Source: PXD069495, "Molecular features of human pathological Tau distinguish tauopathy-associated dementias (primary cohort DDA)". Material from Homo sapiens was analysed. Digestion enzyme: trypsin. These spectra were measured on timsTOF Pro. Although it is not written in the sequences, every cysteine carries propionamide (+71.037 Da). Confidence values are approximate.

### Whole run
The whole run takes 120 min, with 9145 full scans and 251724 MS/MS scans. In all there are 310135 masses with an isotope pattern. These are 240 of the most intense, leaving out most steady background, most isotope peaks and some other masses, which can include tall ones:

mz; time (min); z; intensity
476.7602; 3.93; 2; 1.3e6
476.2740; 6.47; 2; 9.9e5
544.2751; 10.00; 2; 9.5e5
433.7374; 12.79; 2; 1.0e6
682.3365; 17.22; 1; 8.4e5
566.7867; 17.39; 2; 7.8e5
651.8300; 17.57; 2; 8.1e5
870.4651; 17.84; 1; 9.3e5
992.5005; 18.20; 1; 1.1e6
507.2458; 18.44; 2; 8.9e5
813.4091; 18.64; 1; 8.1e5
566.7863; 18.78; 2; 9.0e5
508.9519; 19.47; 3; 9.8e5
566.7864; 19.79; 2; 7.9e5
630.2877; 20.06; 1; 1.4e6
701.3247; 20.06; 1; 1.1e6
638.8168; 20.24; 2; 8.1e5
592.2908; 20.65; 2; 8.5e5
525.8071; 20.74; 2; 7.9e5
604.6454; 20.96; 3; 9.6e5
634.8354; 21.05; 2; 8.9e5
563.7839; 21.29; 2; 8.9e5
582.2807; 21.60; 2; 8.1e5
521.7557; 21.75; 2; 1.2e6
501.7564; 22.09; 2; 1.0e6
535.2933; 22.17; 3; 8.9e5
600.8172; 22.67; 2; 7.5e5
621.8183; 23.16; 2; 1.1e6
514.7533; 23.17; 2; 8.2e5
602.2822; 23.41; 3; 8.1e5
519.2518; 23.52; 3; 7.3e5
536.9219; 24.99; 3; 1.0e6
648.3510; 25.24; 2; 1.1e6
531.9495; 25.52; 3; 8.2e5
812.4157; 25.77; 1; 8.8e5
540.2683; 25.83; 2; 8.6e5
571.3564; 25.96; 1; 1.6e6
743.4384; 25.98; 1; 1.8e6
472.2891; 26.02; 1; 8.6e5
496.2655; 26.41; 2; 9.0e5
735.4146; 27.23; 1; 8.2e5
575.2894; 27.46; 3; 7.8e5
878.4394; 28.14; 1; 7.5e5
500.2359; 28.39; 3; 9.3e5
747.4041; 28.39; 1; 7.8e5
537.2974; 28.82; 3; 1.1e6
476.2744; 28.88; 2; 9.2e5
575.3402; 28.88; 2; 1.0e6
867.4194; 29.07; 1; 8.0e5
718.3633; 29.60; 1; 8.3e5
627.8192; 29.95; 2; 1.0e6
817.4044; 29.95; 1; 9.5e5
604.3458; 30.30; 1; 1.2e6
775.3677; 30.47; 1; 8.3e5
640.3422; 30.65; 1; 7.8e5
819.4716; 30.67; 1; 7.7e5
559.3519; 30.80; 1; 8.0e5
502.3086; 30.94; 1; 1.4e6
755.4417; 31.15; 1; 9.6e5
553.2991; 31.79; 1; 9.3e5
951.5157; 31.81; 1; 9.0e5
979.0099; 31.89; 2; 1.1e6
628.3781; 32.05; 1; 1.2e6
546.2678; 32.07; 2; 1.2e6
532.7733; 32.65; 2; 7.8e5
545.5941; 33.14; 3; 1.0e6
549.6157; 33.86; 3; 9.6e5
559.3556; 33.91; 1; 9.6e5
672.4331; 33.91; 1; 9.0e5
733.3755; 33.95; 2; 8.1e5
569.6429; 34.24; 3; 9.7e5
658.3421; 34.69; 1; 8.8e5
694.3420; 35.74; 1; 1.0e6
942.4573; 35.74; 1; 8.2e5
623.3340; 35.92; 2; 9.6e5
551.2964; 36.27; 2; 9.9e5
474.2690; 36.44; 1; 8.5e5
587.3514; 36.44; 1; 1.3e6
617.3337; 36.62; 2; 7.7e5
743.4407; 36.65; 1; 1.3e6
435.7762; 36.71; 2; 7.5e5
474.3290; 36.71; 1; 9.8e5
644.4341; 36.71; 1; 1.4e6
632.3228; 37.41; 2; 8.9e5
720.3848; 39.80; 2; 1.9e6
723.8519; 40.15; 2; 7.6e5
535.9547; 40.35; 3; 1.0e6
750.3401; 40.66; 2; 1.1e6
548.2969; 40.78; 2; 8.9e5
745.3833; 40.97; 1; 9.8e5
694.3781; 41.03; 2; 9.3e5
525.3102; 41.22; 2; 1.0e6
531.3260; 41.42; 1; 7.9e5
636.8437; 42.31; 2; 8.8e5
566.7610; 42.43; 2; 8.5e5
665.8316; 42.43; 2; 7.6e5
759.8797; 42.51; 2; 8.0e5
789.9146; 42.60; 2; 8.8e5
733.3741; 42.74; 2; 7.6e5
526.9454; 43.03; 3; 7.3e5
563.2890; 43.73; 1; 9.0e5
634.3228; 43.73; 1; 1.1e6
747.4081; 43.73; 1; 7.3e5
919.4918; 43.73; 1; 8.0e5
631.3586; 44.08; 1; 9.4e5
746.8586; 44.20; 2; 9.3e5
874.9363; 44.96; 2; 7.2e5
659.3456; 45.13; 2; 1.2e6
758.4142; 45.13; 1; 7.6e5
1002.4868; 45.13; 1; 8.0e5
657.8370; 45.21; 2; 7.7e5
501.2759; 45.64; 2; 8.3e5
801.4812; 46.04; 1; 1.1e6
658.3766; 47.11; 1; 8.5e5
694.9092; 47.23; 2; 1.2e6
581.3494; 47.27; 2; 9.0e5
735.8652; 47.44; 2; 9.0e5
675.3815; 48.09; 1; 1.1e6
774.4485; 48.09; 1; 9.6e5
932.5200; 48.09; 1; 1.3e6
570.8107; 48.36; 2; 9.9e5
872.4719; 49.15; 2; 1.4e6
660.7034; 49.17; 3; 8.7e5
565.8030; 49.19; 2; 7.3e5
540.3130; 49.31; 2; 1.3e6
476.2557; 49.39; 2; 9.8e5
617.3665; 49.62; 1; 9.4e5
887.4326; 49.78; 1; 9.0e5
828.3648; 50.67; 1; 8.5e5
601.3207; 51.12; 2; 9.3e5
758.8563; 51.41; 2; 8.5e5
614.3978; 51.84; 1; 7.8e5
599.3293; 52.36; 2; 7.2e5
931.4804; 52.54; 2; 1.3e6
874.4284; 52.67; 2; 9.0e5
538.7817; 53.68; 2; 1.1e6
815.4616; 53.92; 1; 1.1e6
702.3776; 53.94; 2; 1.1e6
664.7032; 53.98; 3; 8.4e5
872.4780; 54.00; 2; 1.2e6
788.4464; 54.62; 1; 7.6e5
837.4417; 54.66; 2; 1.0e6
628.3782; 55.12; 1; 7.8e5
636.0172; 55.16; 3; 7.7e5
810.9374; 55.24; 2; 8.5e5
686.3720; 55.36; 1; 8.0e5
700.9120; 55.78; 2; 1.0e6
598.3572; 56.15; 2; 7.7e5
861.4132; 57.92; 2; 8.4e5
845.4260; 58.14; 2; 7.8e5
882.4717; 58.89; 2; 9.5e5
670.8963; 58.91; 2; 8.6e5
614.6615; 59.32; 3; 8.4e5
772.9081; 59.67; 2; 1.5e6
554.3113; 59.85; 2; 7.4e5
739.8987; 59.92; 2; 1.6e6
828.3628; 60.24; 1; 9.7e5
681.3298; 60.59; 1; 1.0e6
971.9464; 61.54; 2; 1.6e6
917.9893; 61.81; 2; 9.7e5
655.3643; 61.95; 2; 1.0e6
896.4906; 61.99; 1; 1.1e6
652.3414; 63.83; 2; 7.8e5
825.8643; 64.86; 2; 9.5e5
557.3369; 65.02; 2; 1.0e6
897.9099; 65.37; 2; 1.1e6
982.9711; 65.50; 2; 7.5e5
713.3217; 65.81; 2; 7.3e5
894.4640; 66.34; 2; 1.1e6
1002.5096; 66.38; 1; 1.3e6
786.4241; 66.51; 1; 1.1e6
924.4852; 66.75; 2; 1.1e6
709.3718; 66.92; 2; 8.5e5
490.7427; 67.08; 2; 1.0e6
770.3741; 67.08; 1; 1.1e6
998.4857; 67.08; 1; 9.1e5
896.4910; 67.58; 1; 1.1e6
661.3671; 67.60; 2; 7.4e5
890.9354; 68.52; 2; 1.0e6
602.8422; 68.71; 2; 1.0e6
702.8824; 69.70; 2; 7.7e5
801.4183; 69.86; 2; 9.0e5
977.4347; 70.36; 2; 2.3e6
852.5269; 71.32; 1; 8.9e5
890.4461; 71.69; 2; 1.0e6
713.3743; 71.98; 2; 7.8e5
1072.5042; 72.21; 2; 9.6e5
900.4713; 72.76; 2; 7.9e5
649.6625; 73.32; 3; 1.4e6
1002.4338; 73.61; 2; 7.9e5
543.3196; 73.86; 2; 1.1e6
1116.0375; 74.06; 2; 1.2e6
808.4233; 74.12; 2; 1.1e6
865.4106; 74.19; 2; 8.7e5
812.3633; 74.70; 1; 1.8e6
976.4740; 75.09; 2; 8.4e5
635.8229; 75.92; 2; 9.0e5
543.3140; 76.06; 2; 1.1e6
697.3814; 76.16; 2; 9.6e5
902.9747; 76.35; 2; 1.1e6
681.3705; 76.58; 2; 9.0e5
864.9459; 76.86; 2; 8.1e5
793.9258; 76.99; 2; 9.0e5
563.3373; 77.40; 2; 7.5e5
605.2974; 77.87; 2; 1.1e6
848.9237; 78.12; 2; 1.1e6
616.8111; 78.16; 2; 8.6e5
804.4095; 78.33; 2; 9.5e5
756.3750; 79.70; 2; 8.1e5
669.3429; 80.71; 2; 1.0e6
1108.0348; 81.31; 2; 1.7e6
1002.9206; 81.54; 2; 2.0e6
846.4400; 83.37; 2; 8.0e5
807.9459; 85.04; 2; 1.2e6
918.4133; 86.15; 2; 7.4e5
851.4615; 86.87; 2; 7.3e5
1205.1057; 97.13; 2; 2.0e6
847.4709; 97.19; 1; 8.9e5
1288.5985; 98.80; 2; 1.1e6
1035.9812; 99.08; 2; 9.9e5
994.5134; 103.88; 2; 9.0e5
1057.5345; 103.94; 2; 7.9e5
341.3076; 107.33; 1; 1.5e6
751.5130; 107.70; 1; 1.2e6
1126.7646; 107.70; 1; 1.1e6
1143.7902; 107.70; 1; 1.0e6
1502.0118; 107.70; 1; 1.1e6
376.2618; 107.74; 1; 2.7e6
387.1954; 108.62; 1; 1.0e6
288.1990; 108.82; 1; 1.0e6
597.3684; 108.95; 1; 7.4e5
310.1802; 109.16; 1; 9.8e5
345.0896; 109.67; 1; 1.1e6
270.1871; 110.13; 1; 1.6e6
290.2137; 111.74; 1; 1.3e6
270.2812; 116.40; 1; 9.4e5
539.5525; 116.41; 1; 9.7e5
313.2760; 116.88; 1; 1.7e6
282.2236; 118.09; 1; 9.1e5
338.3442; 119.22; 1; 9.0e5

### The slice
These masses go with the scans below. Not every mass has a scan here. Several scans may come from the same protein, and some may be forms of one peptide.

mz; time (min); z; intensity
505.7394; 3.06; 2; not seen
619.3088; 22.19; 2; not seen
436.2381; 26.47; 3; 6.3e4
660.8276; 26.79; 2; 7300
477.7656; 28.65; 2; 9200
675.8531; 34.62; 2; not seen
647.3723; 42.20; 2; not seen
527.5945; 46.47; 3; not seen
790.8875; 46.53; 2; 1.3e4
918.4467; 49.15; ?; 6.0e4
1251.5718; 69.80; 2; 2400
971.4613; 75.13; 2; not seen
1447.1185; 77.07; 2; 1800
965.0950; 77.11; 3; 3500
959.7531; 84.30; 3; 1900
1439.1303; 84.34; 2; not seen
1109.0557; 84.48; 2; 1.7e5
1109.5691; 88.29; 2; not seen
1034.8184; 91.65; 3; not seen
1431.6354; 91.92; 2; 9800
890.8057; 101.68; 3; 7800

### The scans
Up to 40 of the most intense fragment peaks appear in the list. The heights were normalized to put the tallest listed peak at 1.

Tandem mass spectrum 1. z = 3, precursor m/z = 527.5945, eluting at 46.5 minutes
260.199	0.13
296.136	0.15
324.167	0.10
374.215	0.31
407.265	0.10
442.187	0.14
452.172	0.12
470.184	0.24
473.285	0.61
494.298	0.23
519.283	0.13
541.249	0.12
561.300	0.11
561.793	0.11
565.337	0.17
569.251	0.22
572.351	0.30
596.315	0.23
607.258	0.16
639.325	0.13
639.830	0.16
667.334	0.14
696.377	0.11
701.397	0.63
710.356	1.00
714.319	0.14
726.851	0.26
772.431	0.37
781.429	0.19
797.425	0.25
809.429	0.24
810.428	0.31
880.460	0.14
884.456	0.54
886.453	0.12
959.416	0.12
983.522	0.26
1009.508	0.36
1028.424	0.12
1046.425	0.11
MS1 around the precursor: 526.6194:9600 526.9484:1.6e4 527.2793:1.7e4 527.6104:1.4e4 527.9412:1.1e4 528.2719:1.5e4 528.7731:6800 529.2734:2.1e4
Suggested sequence: GACASHVSTMASFLK (99%)
From: Drebrin-like protein (DBNL, Q9UJU6)
Annotated peaks: 260.199 (y2); 296.136 (ASH internal); 324.167 (SHV internal); 407.265 (y3); 470.184 (CASH internal); 494.298 (y4); 565.337 (y5); 639.830 (y12^2); 696.377 (y6); 726.851 (y13^2); 797.425 (y7); 884.456 (y8); 983.522 (y9)

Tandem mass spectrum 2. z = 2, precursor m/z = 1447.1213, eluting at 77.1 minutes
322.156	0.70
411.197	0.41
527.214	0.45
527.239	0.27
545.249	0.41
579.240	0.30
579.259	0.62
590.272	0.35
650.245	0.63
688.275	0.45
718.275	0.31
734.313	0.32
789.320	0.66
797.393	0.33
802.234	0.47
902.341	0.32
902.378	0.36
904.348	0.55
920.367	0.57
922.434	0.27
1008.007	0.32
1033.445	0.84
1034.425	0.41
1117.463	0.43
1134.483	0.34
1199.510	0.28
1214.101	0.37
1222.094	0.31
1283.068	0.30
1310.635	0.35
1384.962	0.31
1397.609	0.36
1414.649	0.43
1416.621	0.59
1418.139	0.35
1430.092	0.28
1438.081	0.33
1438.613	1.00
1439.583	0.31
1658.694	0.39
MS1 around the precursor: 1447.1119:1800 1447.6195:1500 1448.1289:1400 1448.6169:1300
Suggested sequence: EAQNTCAMLTTFNEIDM(+15.99)SNIQEM(+15.99)R (90%)
From: Dihydrolipoyllysine-residue succinyltransferase component of 2-oxoglutarate dehydrogenase complex, mitochondrial (DLST, P36957)
Annotated peaks: 322.156 (y2); 527.214 (b5-17); 579.259 (y4); 718.275 (b6); 789.320 (b7); 902.341 (b8-18); 920.367 (b8); 1033.445 (b9); 1117.463 (b10-17); 1134.483 (b10); 1283.068 (y21^2); 1397.609 (y11); 1438.613 (precursor-17^2); 1658.694 (y13)

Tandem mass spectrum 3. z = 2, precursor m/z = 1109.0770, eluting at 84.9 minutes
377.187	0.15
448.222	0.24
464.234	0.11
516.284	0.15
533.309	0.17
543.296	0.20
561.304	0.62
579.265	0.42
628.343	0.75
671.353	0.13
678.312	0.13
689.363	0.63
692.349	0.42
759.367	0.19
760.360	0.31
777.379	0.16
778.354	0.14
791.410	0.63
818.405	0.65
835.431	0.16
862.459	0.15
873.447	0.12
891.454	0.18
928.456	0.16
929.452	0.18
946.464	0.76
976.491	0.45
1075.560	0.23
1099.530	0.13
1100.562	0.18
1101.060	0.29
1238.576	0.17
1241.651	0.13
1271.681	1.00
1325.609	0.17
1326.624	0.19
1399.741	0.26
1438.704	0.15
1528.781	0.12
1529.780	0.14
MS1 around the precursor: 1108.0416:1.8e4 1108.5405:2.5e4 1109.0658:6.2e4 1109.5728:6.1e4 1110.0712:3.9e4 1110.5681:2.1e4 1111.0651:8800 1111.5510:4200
Suggested sequence: ASAFALQEQPVVNAVIDDTTK (99%)
From: Dihydrolipoyllysine-residue succinyltransferase component of 2-oxoglutarate dehydrogenase complex, mitochondrial (DLST, P36957)
Annotated peaks: 377.187 (b4); 448.222 (b5); 464.234 (y4); 533.309 (a6); 543.296 (b6-18); 561.304 (b6); 579.265 (y5); 671.353 (b7-18); 689.363 (b7); 692.349 (y6); 791.410 (y7); 818.405 (b8); 862.459 (y8); 928.456 (b9-18); 929.452 (b9-17); 946.464 (b9); 976.491 (y9); 1075.560 (y10); 1100.562 (precursor-17^2); 1101.060 (precursor-17^2 13C); 1241.651 (b12); 1271.681 (y12); 1399.741 (y13); 1528.781 (y14); 1529.780 (y14 13C)
Further peaks fit a co-eluting peptide: DLYANTVLSGGTTMYPGIADR, 2+, precursor 1108.04. Ions: 628.343 (y6); 678.312 (b6); 777.379 (b7); 1238.576 (y12); 1325.609 (y13); 1438.704 (y14)

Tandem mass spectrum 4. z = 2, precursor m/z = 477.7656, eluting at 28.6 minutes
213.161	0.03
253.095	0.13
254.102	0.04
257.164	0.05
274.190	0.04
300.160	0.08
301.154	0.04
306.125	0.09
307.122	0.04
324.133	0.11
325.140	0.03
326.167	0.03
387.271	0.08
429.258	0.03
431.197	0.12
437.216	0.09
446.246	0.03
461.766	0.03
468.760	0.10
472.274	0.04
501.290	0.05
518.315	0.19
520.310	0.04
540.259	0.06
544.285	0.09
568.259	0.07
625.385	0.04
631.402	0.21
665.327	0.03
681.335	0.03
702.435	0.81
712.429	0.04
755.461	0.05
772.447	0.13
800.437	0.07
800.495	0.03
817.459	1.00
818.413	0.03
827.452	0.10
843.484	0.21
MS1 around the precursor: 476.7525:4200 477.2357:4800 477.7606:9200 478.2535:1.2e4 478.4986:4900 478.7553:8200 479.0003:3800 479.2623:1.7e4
Suggested sequence: HDAIMIVR (99%)
From: T-complex protein 1 subunit eta (CCT7, Q99832)
Annotated peaks: 213.161 (IV internal); 253.095 (b2); 257.164 (y2-17); 274.190 (y2); 306.125 (b3-18); 324.133 (b3); 387.271 (y3); 429.258 (AIMI internal); 431.197 (DAIM internal); 437.216 (b4); 468.760 (precursor-18^2); 501.290 (y4-17); 518.315 (y4); 568.259 (b5); 631.402 (y5); 681.335 (b6); 702.435 (y6); 800.437 (y7-17); 817.459 (y7)

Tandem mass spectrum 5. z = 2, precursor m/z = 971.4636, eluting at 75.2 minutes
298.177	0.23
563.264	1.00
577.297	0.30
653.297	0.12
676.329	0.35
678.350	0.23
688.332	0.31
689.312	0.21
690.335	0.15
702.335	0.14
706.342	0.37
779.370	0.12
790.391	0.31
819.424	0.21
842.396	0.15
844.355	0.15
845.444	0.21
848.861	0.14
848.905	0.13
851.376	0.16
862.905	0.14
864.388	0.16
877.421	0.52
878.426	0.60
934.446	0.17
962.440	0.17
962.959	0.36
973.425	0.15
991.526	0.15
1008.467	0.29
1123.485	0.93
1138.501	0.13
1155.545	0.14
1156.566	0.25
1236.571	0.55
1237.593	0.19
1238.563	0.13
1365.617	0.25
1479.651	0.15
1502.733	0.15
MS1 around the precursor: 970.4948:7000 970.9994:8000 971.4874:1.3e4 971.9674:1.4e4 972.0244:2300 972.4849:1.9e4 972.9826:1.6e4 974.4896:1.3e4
Suggested sequence: LTTFNEIDMSNIQEMR (99%)
From: Dihydrolipoyllysine-residue succinyltransferase component of 2-oxoglutarate dehydrogenase complex, mitochondrial (DLST, P36957)
Annotated peaks: 298.177 (b3-18); 563.264 (y4); 577.297 (b5); 678.350 (a6); 688.332 (b6-18); 689.312 (b6-17); 706.342 (b6); 790.391 (y6); 819.424 (b7); 864.388 (y14^2); 877.421 (y7); 934.446 (b8); 962.440 (precursor-18^2); 1008.467 (y8); 1123.485 (y9); 1236.571 (y10); 1365.617 (y11); 1479.651 (y12)

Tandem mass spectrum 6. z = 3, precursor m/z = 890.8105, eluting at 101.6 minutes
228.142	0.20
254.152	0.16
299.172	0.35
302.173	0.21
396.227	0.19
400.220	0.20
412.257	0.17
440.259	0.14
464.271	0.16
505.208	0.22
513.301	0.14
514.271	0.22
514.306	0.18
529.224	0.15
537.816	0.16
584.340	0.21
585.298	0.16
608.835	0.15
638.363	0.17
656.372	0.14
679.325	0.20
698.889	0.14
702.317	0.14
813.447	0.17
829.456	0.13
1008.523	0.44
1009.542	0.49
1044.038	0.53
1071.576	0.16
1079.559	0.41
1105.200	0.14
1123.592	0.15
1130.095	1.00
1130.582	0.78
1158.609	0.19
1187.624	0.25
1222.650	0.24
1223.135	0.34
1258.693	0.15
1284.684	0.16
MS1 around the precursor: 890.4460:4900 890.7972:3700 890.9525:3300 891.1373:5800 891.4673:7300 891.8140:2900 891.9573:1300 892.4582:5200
Suggested sequence: INALTAASEAACLIVSVDETIKNPR (90%)
From: T-complex protein 1 subunit eta (CCT7, Q99832)
Annotated peaks: 299.172 (b3); 400.220 (NALT internal); 412.257 (b4); 513.301 (b5); 514.306 (y4); 584.340 (b6); 829.456 (y14^2); 1008.523 (y18^2); 1044.038 (y19^2); 1071.576 (y9); 1079.559 (y20^2); 1130.095 (y21^2); 1158.609 (y10)

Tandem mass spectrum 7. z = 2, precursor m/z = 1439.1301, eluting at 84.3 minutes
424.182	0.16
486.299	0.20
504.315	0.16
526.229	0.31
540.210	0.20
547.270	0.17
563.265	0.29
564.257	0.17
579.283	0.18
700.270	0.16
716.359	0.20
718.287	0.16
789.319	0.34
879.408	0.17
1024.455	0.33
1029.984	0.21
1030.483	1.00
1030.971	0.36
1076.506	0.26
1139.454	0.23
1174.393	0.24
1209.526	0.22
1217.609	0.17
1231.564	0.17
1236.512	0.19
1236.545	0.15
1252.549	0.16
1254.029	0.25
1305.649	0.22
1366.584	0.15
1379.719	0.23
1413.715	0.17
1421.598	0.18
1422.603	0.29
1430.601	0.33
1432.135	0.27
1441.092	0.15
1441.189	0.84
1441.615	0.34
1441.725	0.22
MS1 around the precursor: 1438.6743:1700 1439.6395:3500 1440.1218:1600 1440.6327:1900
Compared with scan 2, the neutral mass is about 15.98 Da lighter. The peaks in common include scan 2's b6 and b7. Shifted by that mass: scan 2's y4 to 563.265.
Suggested sequence: EAQNTCAMLTTFNEIDM(+15.99)SNIQEMR (55%)
From: Dihydrolipoyllysine-residue succinyltransferase component of 2-oxoglutarate dehydrogenase complex, mitochondrial (DLST, P36957), if the peptide is right
Annotated peaks: 526.229 (b5-18); 563.265 (y4); 700.270 (b6-18); 718.287 (b6); 789.319 (b7); 1024.455 (y8); 1209.526 (y20-17^2); 1252.549 (y10); 1430.601 (precursor-17^2)

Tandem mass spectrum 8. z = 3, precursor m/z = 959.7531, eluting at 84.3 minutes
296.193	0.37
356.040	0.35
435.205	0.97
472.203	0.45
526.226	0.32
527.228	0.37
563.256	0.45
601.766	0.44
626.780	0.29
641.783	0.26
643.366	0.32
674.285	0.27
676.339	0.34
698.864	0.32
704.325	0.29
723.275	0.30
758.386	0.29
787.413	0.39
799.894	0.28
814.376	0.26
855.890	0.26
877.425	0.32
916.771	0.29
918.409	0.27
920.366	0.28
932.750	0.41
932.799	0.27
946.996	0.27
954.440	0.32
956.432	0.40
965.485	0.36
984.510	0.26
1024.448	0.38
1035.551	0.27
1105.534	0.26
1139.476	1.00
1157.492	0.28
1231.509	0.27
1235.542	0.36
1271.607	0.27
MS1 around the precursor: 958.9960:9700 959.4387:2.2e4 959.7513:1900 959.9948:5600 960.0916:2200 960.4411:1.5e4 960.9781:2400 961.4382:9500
Suggested sequence: EAQNTCAMLTTFNEIDM(+15.99)SNIQEMR (90%)
From: Dihydrolipoyllysine-residue succinyltransferase component of 2-oxoglutarate dehydrogenase complex, mitochondrial (DLST, P36957)
Annotated peaks: 435.205 (y3); 472.203 (NEID internal); 526.226 (b5-18); 563.256 (y4); 626.780 (y10^2); 676.339 (y5); 877.425 (y7); 920.366 (b8); 1024.448 (y8); 1139.476 (y9); 1235.542 (b11)

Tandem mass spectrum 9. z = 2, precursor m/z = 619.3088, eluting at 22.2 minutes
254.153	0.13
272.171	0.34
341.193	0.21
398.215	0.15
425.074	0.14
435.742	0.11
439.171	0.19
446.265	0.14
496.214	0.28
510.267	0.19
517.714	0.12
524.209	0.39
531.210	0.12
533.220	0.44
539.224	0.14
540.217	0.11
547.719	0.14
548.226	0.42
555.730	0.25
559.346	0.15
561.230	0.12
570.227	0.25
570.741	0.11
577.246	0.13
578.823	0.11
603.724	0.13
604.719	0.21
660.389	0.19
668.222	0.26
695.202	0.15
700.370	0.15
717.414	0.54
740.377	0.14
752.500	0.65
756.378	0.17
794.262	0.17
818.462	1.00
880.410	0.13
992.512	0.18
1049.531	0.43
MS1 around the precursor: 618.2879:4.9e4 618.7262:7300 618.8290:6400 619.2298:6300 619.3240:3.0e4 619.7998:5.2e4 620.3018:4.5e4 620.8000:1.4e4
Suggested sequence: STGCTGTLVAEK (99%)
From: Serine protease 23 (PRSS23, O95084)
Annotated peaks: 446.265 (y4); 559.346 (y5); 660.389 (y6); 717.414 (y7); 818.462 (y8); 992.512 (y9); 1049.531 (y10)

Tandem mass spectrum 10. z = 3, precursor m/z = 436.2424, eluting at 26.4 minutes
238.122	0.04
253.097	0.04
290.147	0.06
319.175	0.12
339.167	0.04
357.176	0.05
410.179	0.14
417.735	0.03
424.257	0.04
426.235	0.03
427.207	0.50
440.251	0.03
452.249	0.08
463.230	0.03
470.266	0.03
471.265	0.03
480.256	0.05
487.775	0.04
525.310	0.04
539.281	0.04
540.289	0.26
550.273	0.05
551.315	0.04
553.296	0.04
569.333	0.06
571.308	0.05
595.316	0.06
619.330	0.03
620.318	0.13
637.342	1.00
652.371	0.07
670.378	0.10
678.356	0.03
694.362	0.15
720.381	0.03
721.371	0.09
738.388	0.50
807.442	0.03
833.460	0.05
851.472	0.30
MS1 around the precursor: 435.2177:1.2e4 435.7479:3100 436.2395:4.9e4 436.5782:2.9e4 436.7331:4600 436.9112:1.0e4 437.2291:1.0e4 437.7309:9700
Suggested sequence: not identified

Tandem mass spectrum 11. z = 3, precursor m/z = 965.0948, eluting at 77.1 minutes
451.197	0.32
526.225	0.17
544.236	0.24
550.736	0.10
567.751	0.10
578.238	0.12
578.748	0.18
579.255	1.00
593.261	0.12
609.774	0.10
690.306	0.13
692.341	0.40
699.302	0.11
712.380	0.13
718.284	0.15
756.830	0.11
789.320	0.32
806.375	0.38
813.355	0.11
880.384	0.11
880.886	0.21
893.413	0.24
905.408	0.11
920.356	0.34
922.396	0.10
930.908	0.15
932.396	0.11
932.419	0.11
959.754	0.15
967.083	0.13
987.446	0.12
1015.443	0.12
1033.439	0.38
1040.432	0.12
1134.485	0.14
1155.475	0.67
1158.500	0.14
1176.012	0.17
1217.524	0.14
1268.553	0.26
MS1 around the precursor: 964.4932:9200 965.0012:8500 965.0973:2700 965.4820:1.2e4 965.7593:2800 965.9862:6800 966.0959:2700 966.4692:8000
Same neutral mass as scan 2, at another charge and at about the same time. Shared peaks include that scan's b6, b7, b8, b9, b10 and y4.
Suggested sequence: EAQNTCAMLTTFNEIDM(+15.99)SNIQEM(+15.99)R (99%)
From: Dihydrolipoyllysine-residue succinyltransferase component of 2-oxoglutarate dehydrogenase complex, mitochondrial (DLST, P36957)
Annotated peaks: 451.197 (y3); 526.225 (b5-18); 544.236 (b5); 578.238 (y9^2); 579.255 (y4); 690.306 (y11-18^2); 692.341 (y5); 699.302 (y11^2); 718.284 (b6); 789.320 (b7); 806.375 (y6); 880.384 (y14^2); 880.886 (y14^2 13C); 893.413 (y7); 920.356 (b8); 922.396 (y15-17^2); 930.908 (y15^2); 987.446 (y16^2); 1015.443 (b9-18); 1033.439 (b9); 1040.432 (y8); 1134.485 (b10); 1155.475 (y9); 1217.524 (b11-18); 1268.553 (y10)

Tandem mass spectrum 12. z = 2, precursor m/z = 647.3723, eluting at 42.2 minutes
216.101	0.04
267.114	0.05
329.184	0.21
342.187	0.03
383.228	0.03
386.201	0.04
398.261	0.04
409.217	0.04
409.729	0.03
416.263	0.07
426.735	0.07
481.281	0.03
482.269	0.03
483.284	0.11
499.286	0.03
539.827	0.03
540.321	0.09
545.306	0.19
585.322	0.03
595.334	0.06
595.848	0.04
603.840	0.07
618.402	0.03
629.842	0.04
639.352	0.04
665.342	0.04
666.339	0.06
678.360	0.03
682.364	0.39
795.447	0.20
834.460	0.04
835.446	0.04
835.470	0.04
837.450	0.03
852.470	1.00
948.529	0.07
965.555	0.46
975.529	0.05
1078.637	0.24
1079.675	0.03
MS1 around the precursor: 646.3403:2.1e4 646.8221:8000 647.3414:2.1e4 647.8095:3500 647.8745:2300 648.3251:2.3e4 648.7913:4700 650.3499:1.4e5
Suggested sequence: SQLLGLHEQLR (99%)
From: Sorting nexin-17 (SNX17, Q15036)
Annotated peaks: 216.101 (b2); 329.184 (b3); 416.263 (y3); 426.735 (y7^2); 481.281 (b5-18); 482.269 (b5-17); 483.284 (y8^2); 499.286 (b5); 539.827 (y9^2); 545.306 (y4); 665.342 (y5-17); 682.364 (y5); 795.447 (y6); 834.460 (y7-18); 835.446 (y7-17); 835.470 (y7-18 13C); 852.470 (y7); 948.529 (y8-17); 965.555 (y8); 1078.637 (y9)

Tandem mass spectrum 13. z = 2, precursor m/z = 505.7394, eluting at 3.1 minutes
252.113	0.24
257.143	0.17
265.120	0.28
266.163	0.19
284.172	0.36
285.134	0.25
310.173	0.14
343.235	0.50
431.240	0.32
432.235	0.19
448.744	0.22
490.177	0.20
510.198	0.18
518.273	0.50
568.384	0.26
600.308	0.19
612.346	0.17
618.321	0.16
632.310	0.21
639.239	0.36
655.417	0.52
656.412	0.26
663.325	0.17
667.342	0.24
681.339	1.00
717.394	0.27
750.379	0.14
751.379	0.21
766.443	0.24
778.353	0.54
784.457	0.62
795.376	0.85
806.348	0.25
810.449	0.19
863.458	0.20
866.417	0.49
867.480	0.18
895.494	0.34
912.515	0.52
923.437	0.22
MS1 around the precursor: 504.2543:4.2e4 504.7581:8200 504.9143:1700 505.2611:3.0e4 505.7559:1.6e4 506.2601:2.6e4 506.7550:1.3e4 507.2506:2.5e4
Suggested sequence: SGANYSFHK (99%)
From: Drebrin-like protein (DBNL, Q9UJU6)
Annotated peaks: 266.163 (y2-18); 284.172 (y2); 431.240 (y3); 518.273 (y4); 663.325 (y5-18); 681.339 (y5); 778.353 (y6-17); 795.376 (y6); 866.417 (y7); 923.437 (y8)

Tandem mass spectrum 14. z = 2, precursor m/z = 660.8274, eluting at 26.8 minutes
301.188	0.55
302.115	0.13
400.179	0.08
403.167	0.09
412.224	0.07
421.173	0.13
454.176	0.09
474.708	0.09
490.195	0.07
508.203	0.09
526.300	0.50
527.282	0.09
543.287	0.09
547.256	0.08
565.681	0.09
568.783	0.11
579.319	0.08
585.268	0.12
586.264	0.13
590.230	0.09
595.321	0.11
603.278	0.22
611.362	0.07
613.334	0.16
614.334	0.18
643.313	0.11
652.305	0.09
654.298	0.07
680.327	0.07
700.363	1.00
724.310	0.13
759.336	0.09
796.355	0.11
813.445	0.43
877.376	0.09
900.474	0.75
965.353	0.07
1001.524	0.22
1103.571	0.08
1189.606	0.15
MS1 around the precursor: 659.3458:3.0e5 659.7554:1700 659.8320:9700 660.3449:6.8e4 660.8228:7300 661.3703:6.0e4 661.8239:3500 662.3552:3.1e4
Suggested sequence: MSTTSISSPQPGK (99%)
From: Drebrin-like protein (DBNL, Q9UJU6)
Annotated peaks: 301.188 (y3); 302.115 (b3-18); 400.179 (SSPQ internal); 403.167 (b4-18); 412.224 (y4-17); 421.173 (b4); 490.195 (b5-18); 508.203 (b5); 526.300 (y5); 543.287 (y11-17^2); 595.321 (y6-18); 603.278 (b6-18); 613.334 (y6); 652.305 (precursor-17^2); 700.363 (y7); 813.445 (y8); 900.474 (y9); 1001.524 (y10); 1189.606 (y12)

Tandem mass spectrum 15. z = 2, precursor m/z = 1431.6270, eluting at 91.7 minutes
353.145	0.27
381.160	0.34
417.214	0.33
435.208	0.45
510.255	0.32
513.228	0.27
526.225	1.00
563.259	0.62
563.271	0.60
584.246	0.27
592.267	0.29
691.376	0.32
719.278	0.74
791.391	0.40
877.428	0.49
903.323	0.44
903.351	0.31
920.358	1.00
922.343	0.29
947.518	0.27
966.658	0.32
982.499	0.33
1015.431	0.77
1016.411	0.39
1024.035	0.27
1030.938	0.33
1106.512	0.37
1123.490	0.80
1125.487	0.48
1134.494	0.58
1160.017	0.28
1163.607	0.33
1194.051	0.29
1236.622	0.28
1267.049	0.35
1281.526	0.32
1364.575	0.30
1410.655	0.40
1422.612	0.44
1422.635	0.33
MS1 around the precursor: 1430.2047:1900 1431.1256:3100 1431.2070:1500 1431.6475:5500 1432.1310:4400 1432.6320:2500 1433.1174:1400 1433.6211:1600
Against scan 8, the neutral mass is about 15.00 Da lighter. The peaks in common include scan 8's b8, y3, y4 and y7.
Suggested sequence: EAQNTCAMLTTFN(+0.98)EIDMSNIQEMR (65%); alternatively EAQNTCAMLTTFNEIDMSNIQEMR with an M+1 precursor (5%)
From: Dihydrolipoyllysine-residue succinyltransferase component of 2-oxoglutarate dehydrogenase complex, mitochondrial (DLST, P36957), if the peptide is right
Annotated peaks (top candidate): 417.214 (AMLT internal); 435.208 (y3); 526.225 (b5-18); 563.259 (y4); 877.428 (y7); 903.323 (b8-17); 920.358 (b8); 1015.431 (b9-18); 1016.411 (b9-17); 1123.490 (y9); 1134.494 (b10); 1160.017 (y19^2); 1364.575 (b12-18); 1422.612 (precursor-18^2)

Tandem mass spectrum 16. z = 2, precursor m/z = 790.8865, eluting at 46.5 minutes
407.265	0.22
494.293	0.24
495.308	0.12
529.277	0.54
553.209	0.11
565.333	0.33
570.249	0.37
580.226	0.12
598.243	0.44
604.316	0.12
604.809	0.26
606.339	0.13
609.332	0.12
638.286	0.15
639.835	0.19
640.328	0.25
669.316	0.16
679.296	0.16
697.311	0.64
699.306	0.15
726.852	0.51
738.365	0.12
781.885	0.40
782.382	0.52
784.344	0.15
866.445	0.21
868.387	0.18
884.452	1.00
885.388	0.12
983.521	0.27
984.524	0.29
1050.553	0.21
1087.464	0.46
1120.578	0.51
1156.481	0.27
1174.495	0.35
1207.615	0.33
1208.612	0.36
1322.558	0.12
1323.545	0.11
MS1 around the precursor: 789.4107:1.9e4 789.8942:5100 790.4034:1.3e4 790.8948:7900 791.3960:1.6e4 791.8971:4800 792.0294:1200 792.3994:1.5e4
Same neutral mass as scan 1, in a different charge state and at about the same time. Recurring here: that scan's y3, y4, y5, y8, y9, y12^2 and y13^2.
Suggested sequence: GACASHVSTMASFLK (99%)
From: Drebrin-like protein (DBNL, Q9UJU6)
Annotated peaks: 407.265 (y3); 494.293 (y4); 565.333 (y5); 580.226 (b6-18); 598.243 (b6); 604.316 (y11^2); 639.835 (y12^2); 669.316 (a7); 679.296 (b7-18); 697.311 (b7); 726.852 (y13^2); 781.885 (precursor-18^2); 782.382 (precursor-18^2 13C); 784.344 (b8); 866.445 (y8-18); 884.452 (y8); 885.388 (b9); 983.521 (y9); 984.524 (y9 13C); 1087.464 (b11); 1120.578 (y10); 1156.481 (b12-18); 1174.495 (b12); 1207.615 (y11); 1208.612 (y11 13C)

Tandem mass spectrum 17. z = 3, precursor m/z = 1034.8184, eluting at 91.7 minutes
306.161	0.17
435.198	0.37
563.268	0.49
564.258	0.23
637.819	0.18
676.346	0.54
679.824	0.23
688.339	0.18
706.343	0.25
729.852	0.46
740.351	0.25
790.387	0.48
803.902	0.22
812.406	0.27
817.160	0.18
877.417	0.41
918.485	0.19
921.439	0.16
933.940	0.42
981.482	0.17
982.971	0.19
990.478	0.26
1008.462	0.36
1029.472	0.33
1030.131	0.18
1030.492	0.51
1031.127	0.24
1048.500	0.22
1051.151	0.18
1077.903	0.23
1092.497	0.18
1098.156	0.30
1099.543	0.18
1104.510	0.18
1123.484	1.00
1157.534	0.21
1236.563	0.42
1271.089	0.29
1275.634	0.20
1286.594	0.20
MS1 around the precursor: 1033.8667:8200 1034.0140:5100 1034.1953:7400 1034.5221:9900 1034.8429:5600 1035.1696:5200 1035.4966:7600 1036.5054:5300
Compared with scan 5, this peptide measures about 1160.52 Da heavier. The peaks in common include that scan's y4, y6, y7, y8, y9 and y10.
Suggested sequence: LKEAQNTCAMLTTFNEIDMSNIQEMR (99%)
From: Dihydrolipoyllysine-residue succinyltransferase component of 2-oxoglutarate dehydrogenase complex, mitochondrial (DLST, P36957)
Annotated peaks: 306.161 (y2); 435.198 (y3); 563.268 (y4); 637.819 (b11^2); 676.346 (y5); 679.824 (b12-17^2); 688.339 (b12^2); 729.852 (b13-18^2); 790.387 (y6); 812.406 (b14^2); 877.417 (y7); 933.940 (b16^2); 981.482 (b17-18^2); 990.478 (b17^2); 1008.462 (y8); 1030.492 (b9); 1104.510 (b19-18^2); 1123.484 (y9); 1236.563 (y10)

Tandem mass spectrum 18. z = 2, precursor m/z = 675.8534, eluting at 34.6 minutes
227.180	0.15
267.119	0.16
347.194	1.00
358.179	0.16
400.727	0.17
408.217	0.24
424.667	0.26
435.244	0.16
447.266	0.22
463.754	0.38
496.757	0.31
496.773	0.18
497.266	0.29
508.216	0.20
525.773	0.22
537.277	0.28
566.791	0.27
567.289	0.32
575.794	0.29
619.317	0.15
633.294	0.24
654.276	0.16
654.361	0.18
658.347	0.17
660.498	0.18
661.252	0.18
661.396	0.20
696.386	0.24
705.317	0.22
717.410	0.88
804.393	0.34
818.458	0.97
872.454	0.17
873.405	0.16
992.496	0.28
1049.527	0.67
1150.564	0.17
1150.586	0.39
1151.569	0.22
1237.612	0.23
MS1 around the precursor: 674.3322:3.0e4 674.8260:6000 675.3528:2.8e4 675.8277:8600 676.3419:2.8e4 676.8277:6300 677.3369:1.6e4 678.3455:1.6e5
Relative to scan 9, this peptide measures about 113.09 Da heavier. Recurring here: that scan's y7, y8, y9 and y10.
Suggested sequence: LSTGCTGTLVAEK (99%)
From: Serine protease 23 (PRSS23, O95084)
Annotated peaks: 347.194 (y3); 400.727 (y8-18^2); 496.757 (y9^2); 566.791 (y11-18^2); 567.289 (y11-17^2); 575.794 (y11^2); 619.317 (y12^2); 717.410 (y7); 818.458 (y8); 992.496 (y9); 1049.527 (y10); 1150.586 (y11); 1237.612 (y12)

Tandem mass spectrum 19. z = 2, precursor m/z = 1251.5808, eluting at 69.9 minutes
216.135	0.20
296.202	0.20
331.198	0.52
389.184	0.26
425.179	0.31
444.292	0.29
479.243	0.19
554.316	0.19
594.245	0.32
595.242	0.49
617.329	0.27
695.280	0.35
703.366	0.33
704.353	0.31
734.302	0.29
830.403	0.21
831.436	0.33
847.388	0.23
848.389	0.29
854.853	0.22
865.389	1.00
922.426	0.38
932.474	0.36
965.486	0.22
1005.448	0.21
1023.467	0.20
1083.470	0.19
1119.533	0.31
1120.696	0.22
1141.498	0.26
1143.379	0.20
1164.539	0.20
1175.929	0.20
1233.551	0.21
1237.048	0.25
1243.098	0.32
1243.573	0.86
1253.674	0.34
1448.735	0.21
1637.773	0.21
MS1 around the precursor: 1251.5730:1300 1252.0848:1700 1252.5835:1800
Suggested sequence: YTDVDTGLGTDLSMTTQSGDLPSK (90%)
From: Voltage-dependent P/Q-type calcium channel subunit alpha-1A (CACNA1A, O00555)
Annotated peaks: 216.135 (y2-18); 331.198 (y3); 594.245 (b5); 695.280 (b6); 703.366 (y7); 734.302 (b7-18); 831.436 (y8); 847.388 (b8-18); 865.389 (b8); 922.426 (b9); 932.474 (y9); 1005.448 (b10-18); 1023.467 (b10); 1119.533 (y22^2); 1164.539 (y11); 1233.551 (b12-18); 1637.773 (y16)

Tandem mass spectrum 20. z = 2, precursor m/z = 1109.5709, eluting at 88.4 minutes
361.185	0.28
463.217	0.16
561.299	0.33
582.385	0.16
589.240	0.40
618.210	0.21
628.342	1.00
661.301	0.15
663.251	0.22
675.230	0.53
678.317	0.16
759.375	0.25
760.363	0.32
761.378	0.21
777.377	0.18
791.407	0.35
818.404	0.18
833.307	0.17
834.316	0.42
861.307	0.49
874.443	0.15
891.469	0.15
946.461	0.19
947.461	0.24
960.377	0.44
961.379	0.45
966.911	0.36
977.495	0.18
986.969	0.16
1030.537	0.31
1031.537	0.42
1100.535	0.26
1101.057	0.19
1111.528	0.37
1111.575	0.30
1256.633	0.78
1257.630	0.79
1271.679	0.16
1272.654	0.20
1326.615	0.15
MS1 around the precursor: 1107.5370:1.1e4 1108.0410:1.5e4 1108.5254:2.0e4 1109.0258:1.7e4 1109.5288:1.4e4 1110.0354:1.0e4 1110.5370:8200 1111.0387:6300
Suggested sequence: ASAFALQEQPVVNAVIDDTTK with an M+1 precursor (15%); alternatively ASAFALQEQPVVN(+0.98)AVIDDTTK (15%)
From: Dihydrolipoyllysine-residue succinyltransferase component of 2-oxoglutarate dehydrogenase complex, mitochondrial (DLST, P36957), if the peptide is right
Annotated peaks (top candidate): 561.299 (b6); 791.407 (y7); 818.404 (b8); 946.461 (b9); 947.461 (b9 13C); 1271.679 (y12)

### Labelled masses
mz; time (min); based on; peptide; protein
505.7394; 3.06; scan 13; SGANYSFHK; DBNL
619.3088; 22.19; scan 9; STGCTGTLVAEK; PRSS23
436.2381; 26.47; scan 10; no label; -
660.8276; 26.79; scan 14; MSTTSISSPQPGK; DBNL
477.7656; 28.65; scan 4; HDAIMIVR; CCT7
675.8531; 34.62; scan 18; LSTGCTGTLVAEK; PRSS23
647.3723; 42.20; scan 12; SQLLGLHEQLR; SNX17
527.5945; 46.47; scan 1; GACASHVSTMASFLK; DBNL
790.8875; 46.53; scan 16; GACASHVSTMASFLK; DBNL
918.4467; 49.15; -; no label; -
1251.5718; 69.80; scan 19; YTDVDTGLGTDLSMTTQSGDLPSK; CACNA1A
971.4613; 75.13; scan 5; LTTFNEIDMSNIQEMR; DLST
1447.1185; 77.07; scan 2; EAQNTCAMLTTFNEIDM(+15.99)SNIQEM(+15.99)R; DLST
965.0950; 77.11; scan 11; EAQNTCAMLTTFNEIDM(+15.99)SNIQEM(+15.99)R; DLST
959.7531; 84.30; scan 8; EAQNTCAMLTTFNEIDM(+15.99)SNIQEMR; DLST
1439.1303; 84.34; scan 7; EAQNTCAMLTTFNEIDM(+15.99)SNIQEMR (uncertain); DLST, if the peptide is right
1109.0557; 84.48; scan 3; ASAFALQEQPVVNAVIDDTTK; DLST
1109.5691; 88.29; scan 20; ASAFALQEQPVVNAVIDDTTK with an M+1 precursor (only a guess); DLST, if the peptide is right
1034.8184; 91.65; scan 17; LKEAQNTCAMLTTFNEIDMSNIQEMR; DLST
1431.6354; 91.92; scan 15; EAQNTCAMLTTFN(+0.98)EIDMSNIQEMR (uncertain); DLST, if the peptide is right
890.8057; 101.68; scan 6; INALTAASEAACLIVSVDETIKNPR; CCT7

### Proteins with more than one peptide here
- Scans 1, 13, 14 and 16: 3 peptides of Drebrin-like protein (DBNL, Q9UJU6). These scans cover residues 95-109, 136-144 and 268-280 of its 430 residues.
- Scans 2, 3, 5, 8, 11 and 17: 4 peptides of Dihydrolipoyllysine-residue succinyltransferase component of 2-oxoglutarate dehydrogenase complex, mitochondrial (DLST, P36957). These scans cover residues 238-263 and 287-307 of its 453 residues. Scans 7, 15 and 20 may belong here too.
- Scans 4 and 6: 2 peptides of T-complex protein 1 subunit eta (CCT7, Q99832). These scans cover residues 390-397 and 500-524 of its 543 residues.
- Scans 9 and 18: 2 peptides of Serine protease 23 (PRSS23, O95084). These scans cover residues 156-168 of its 383 residues.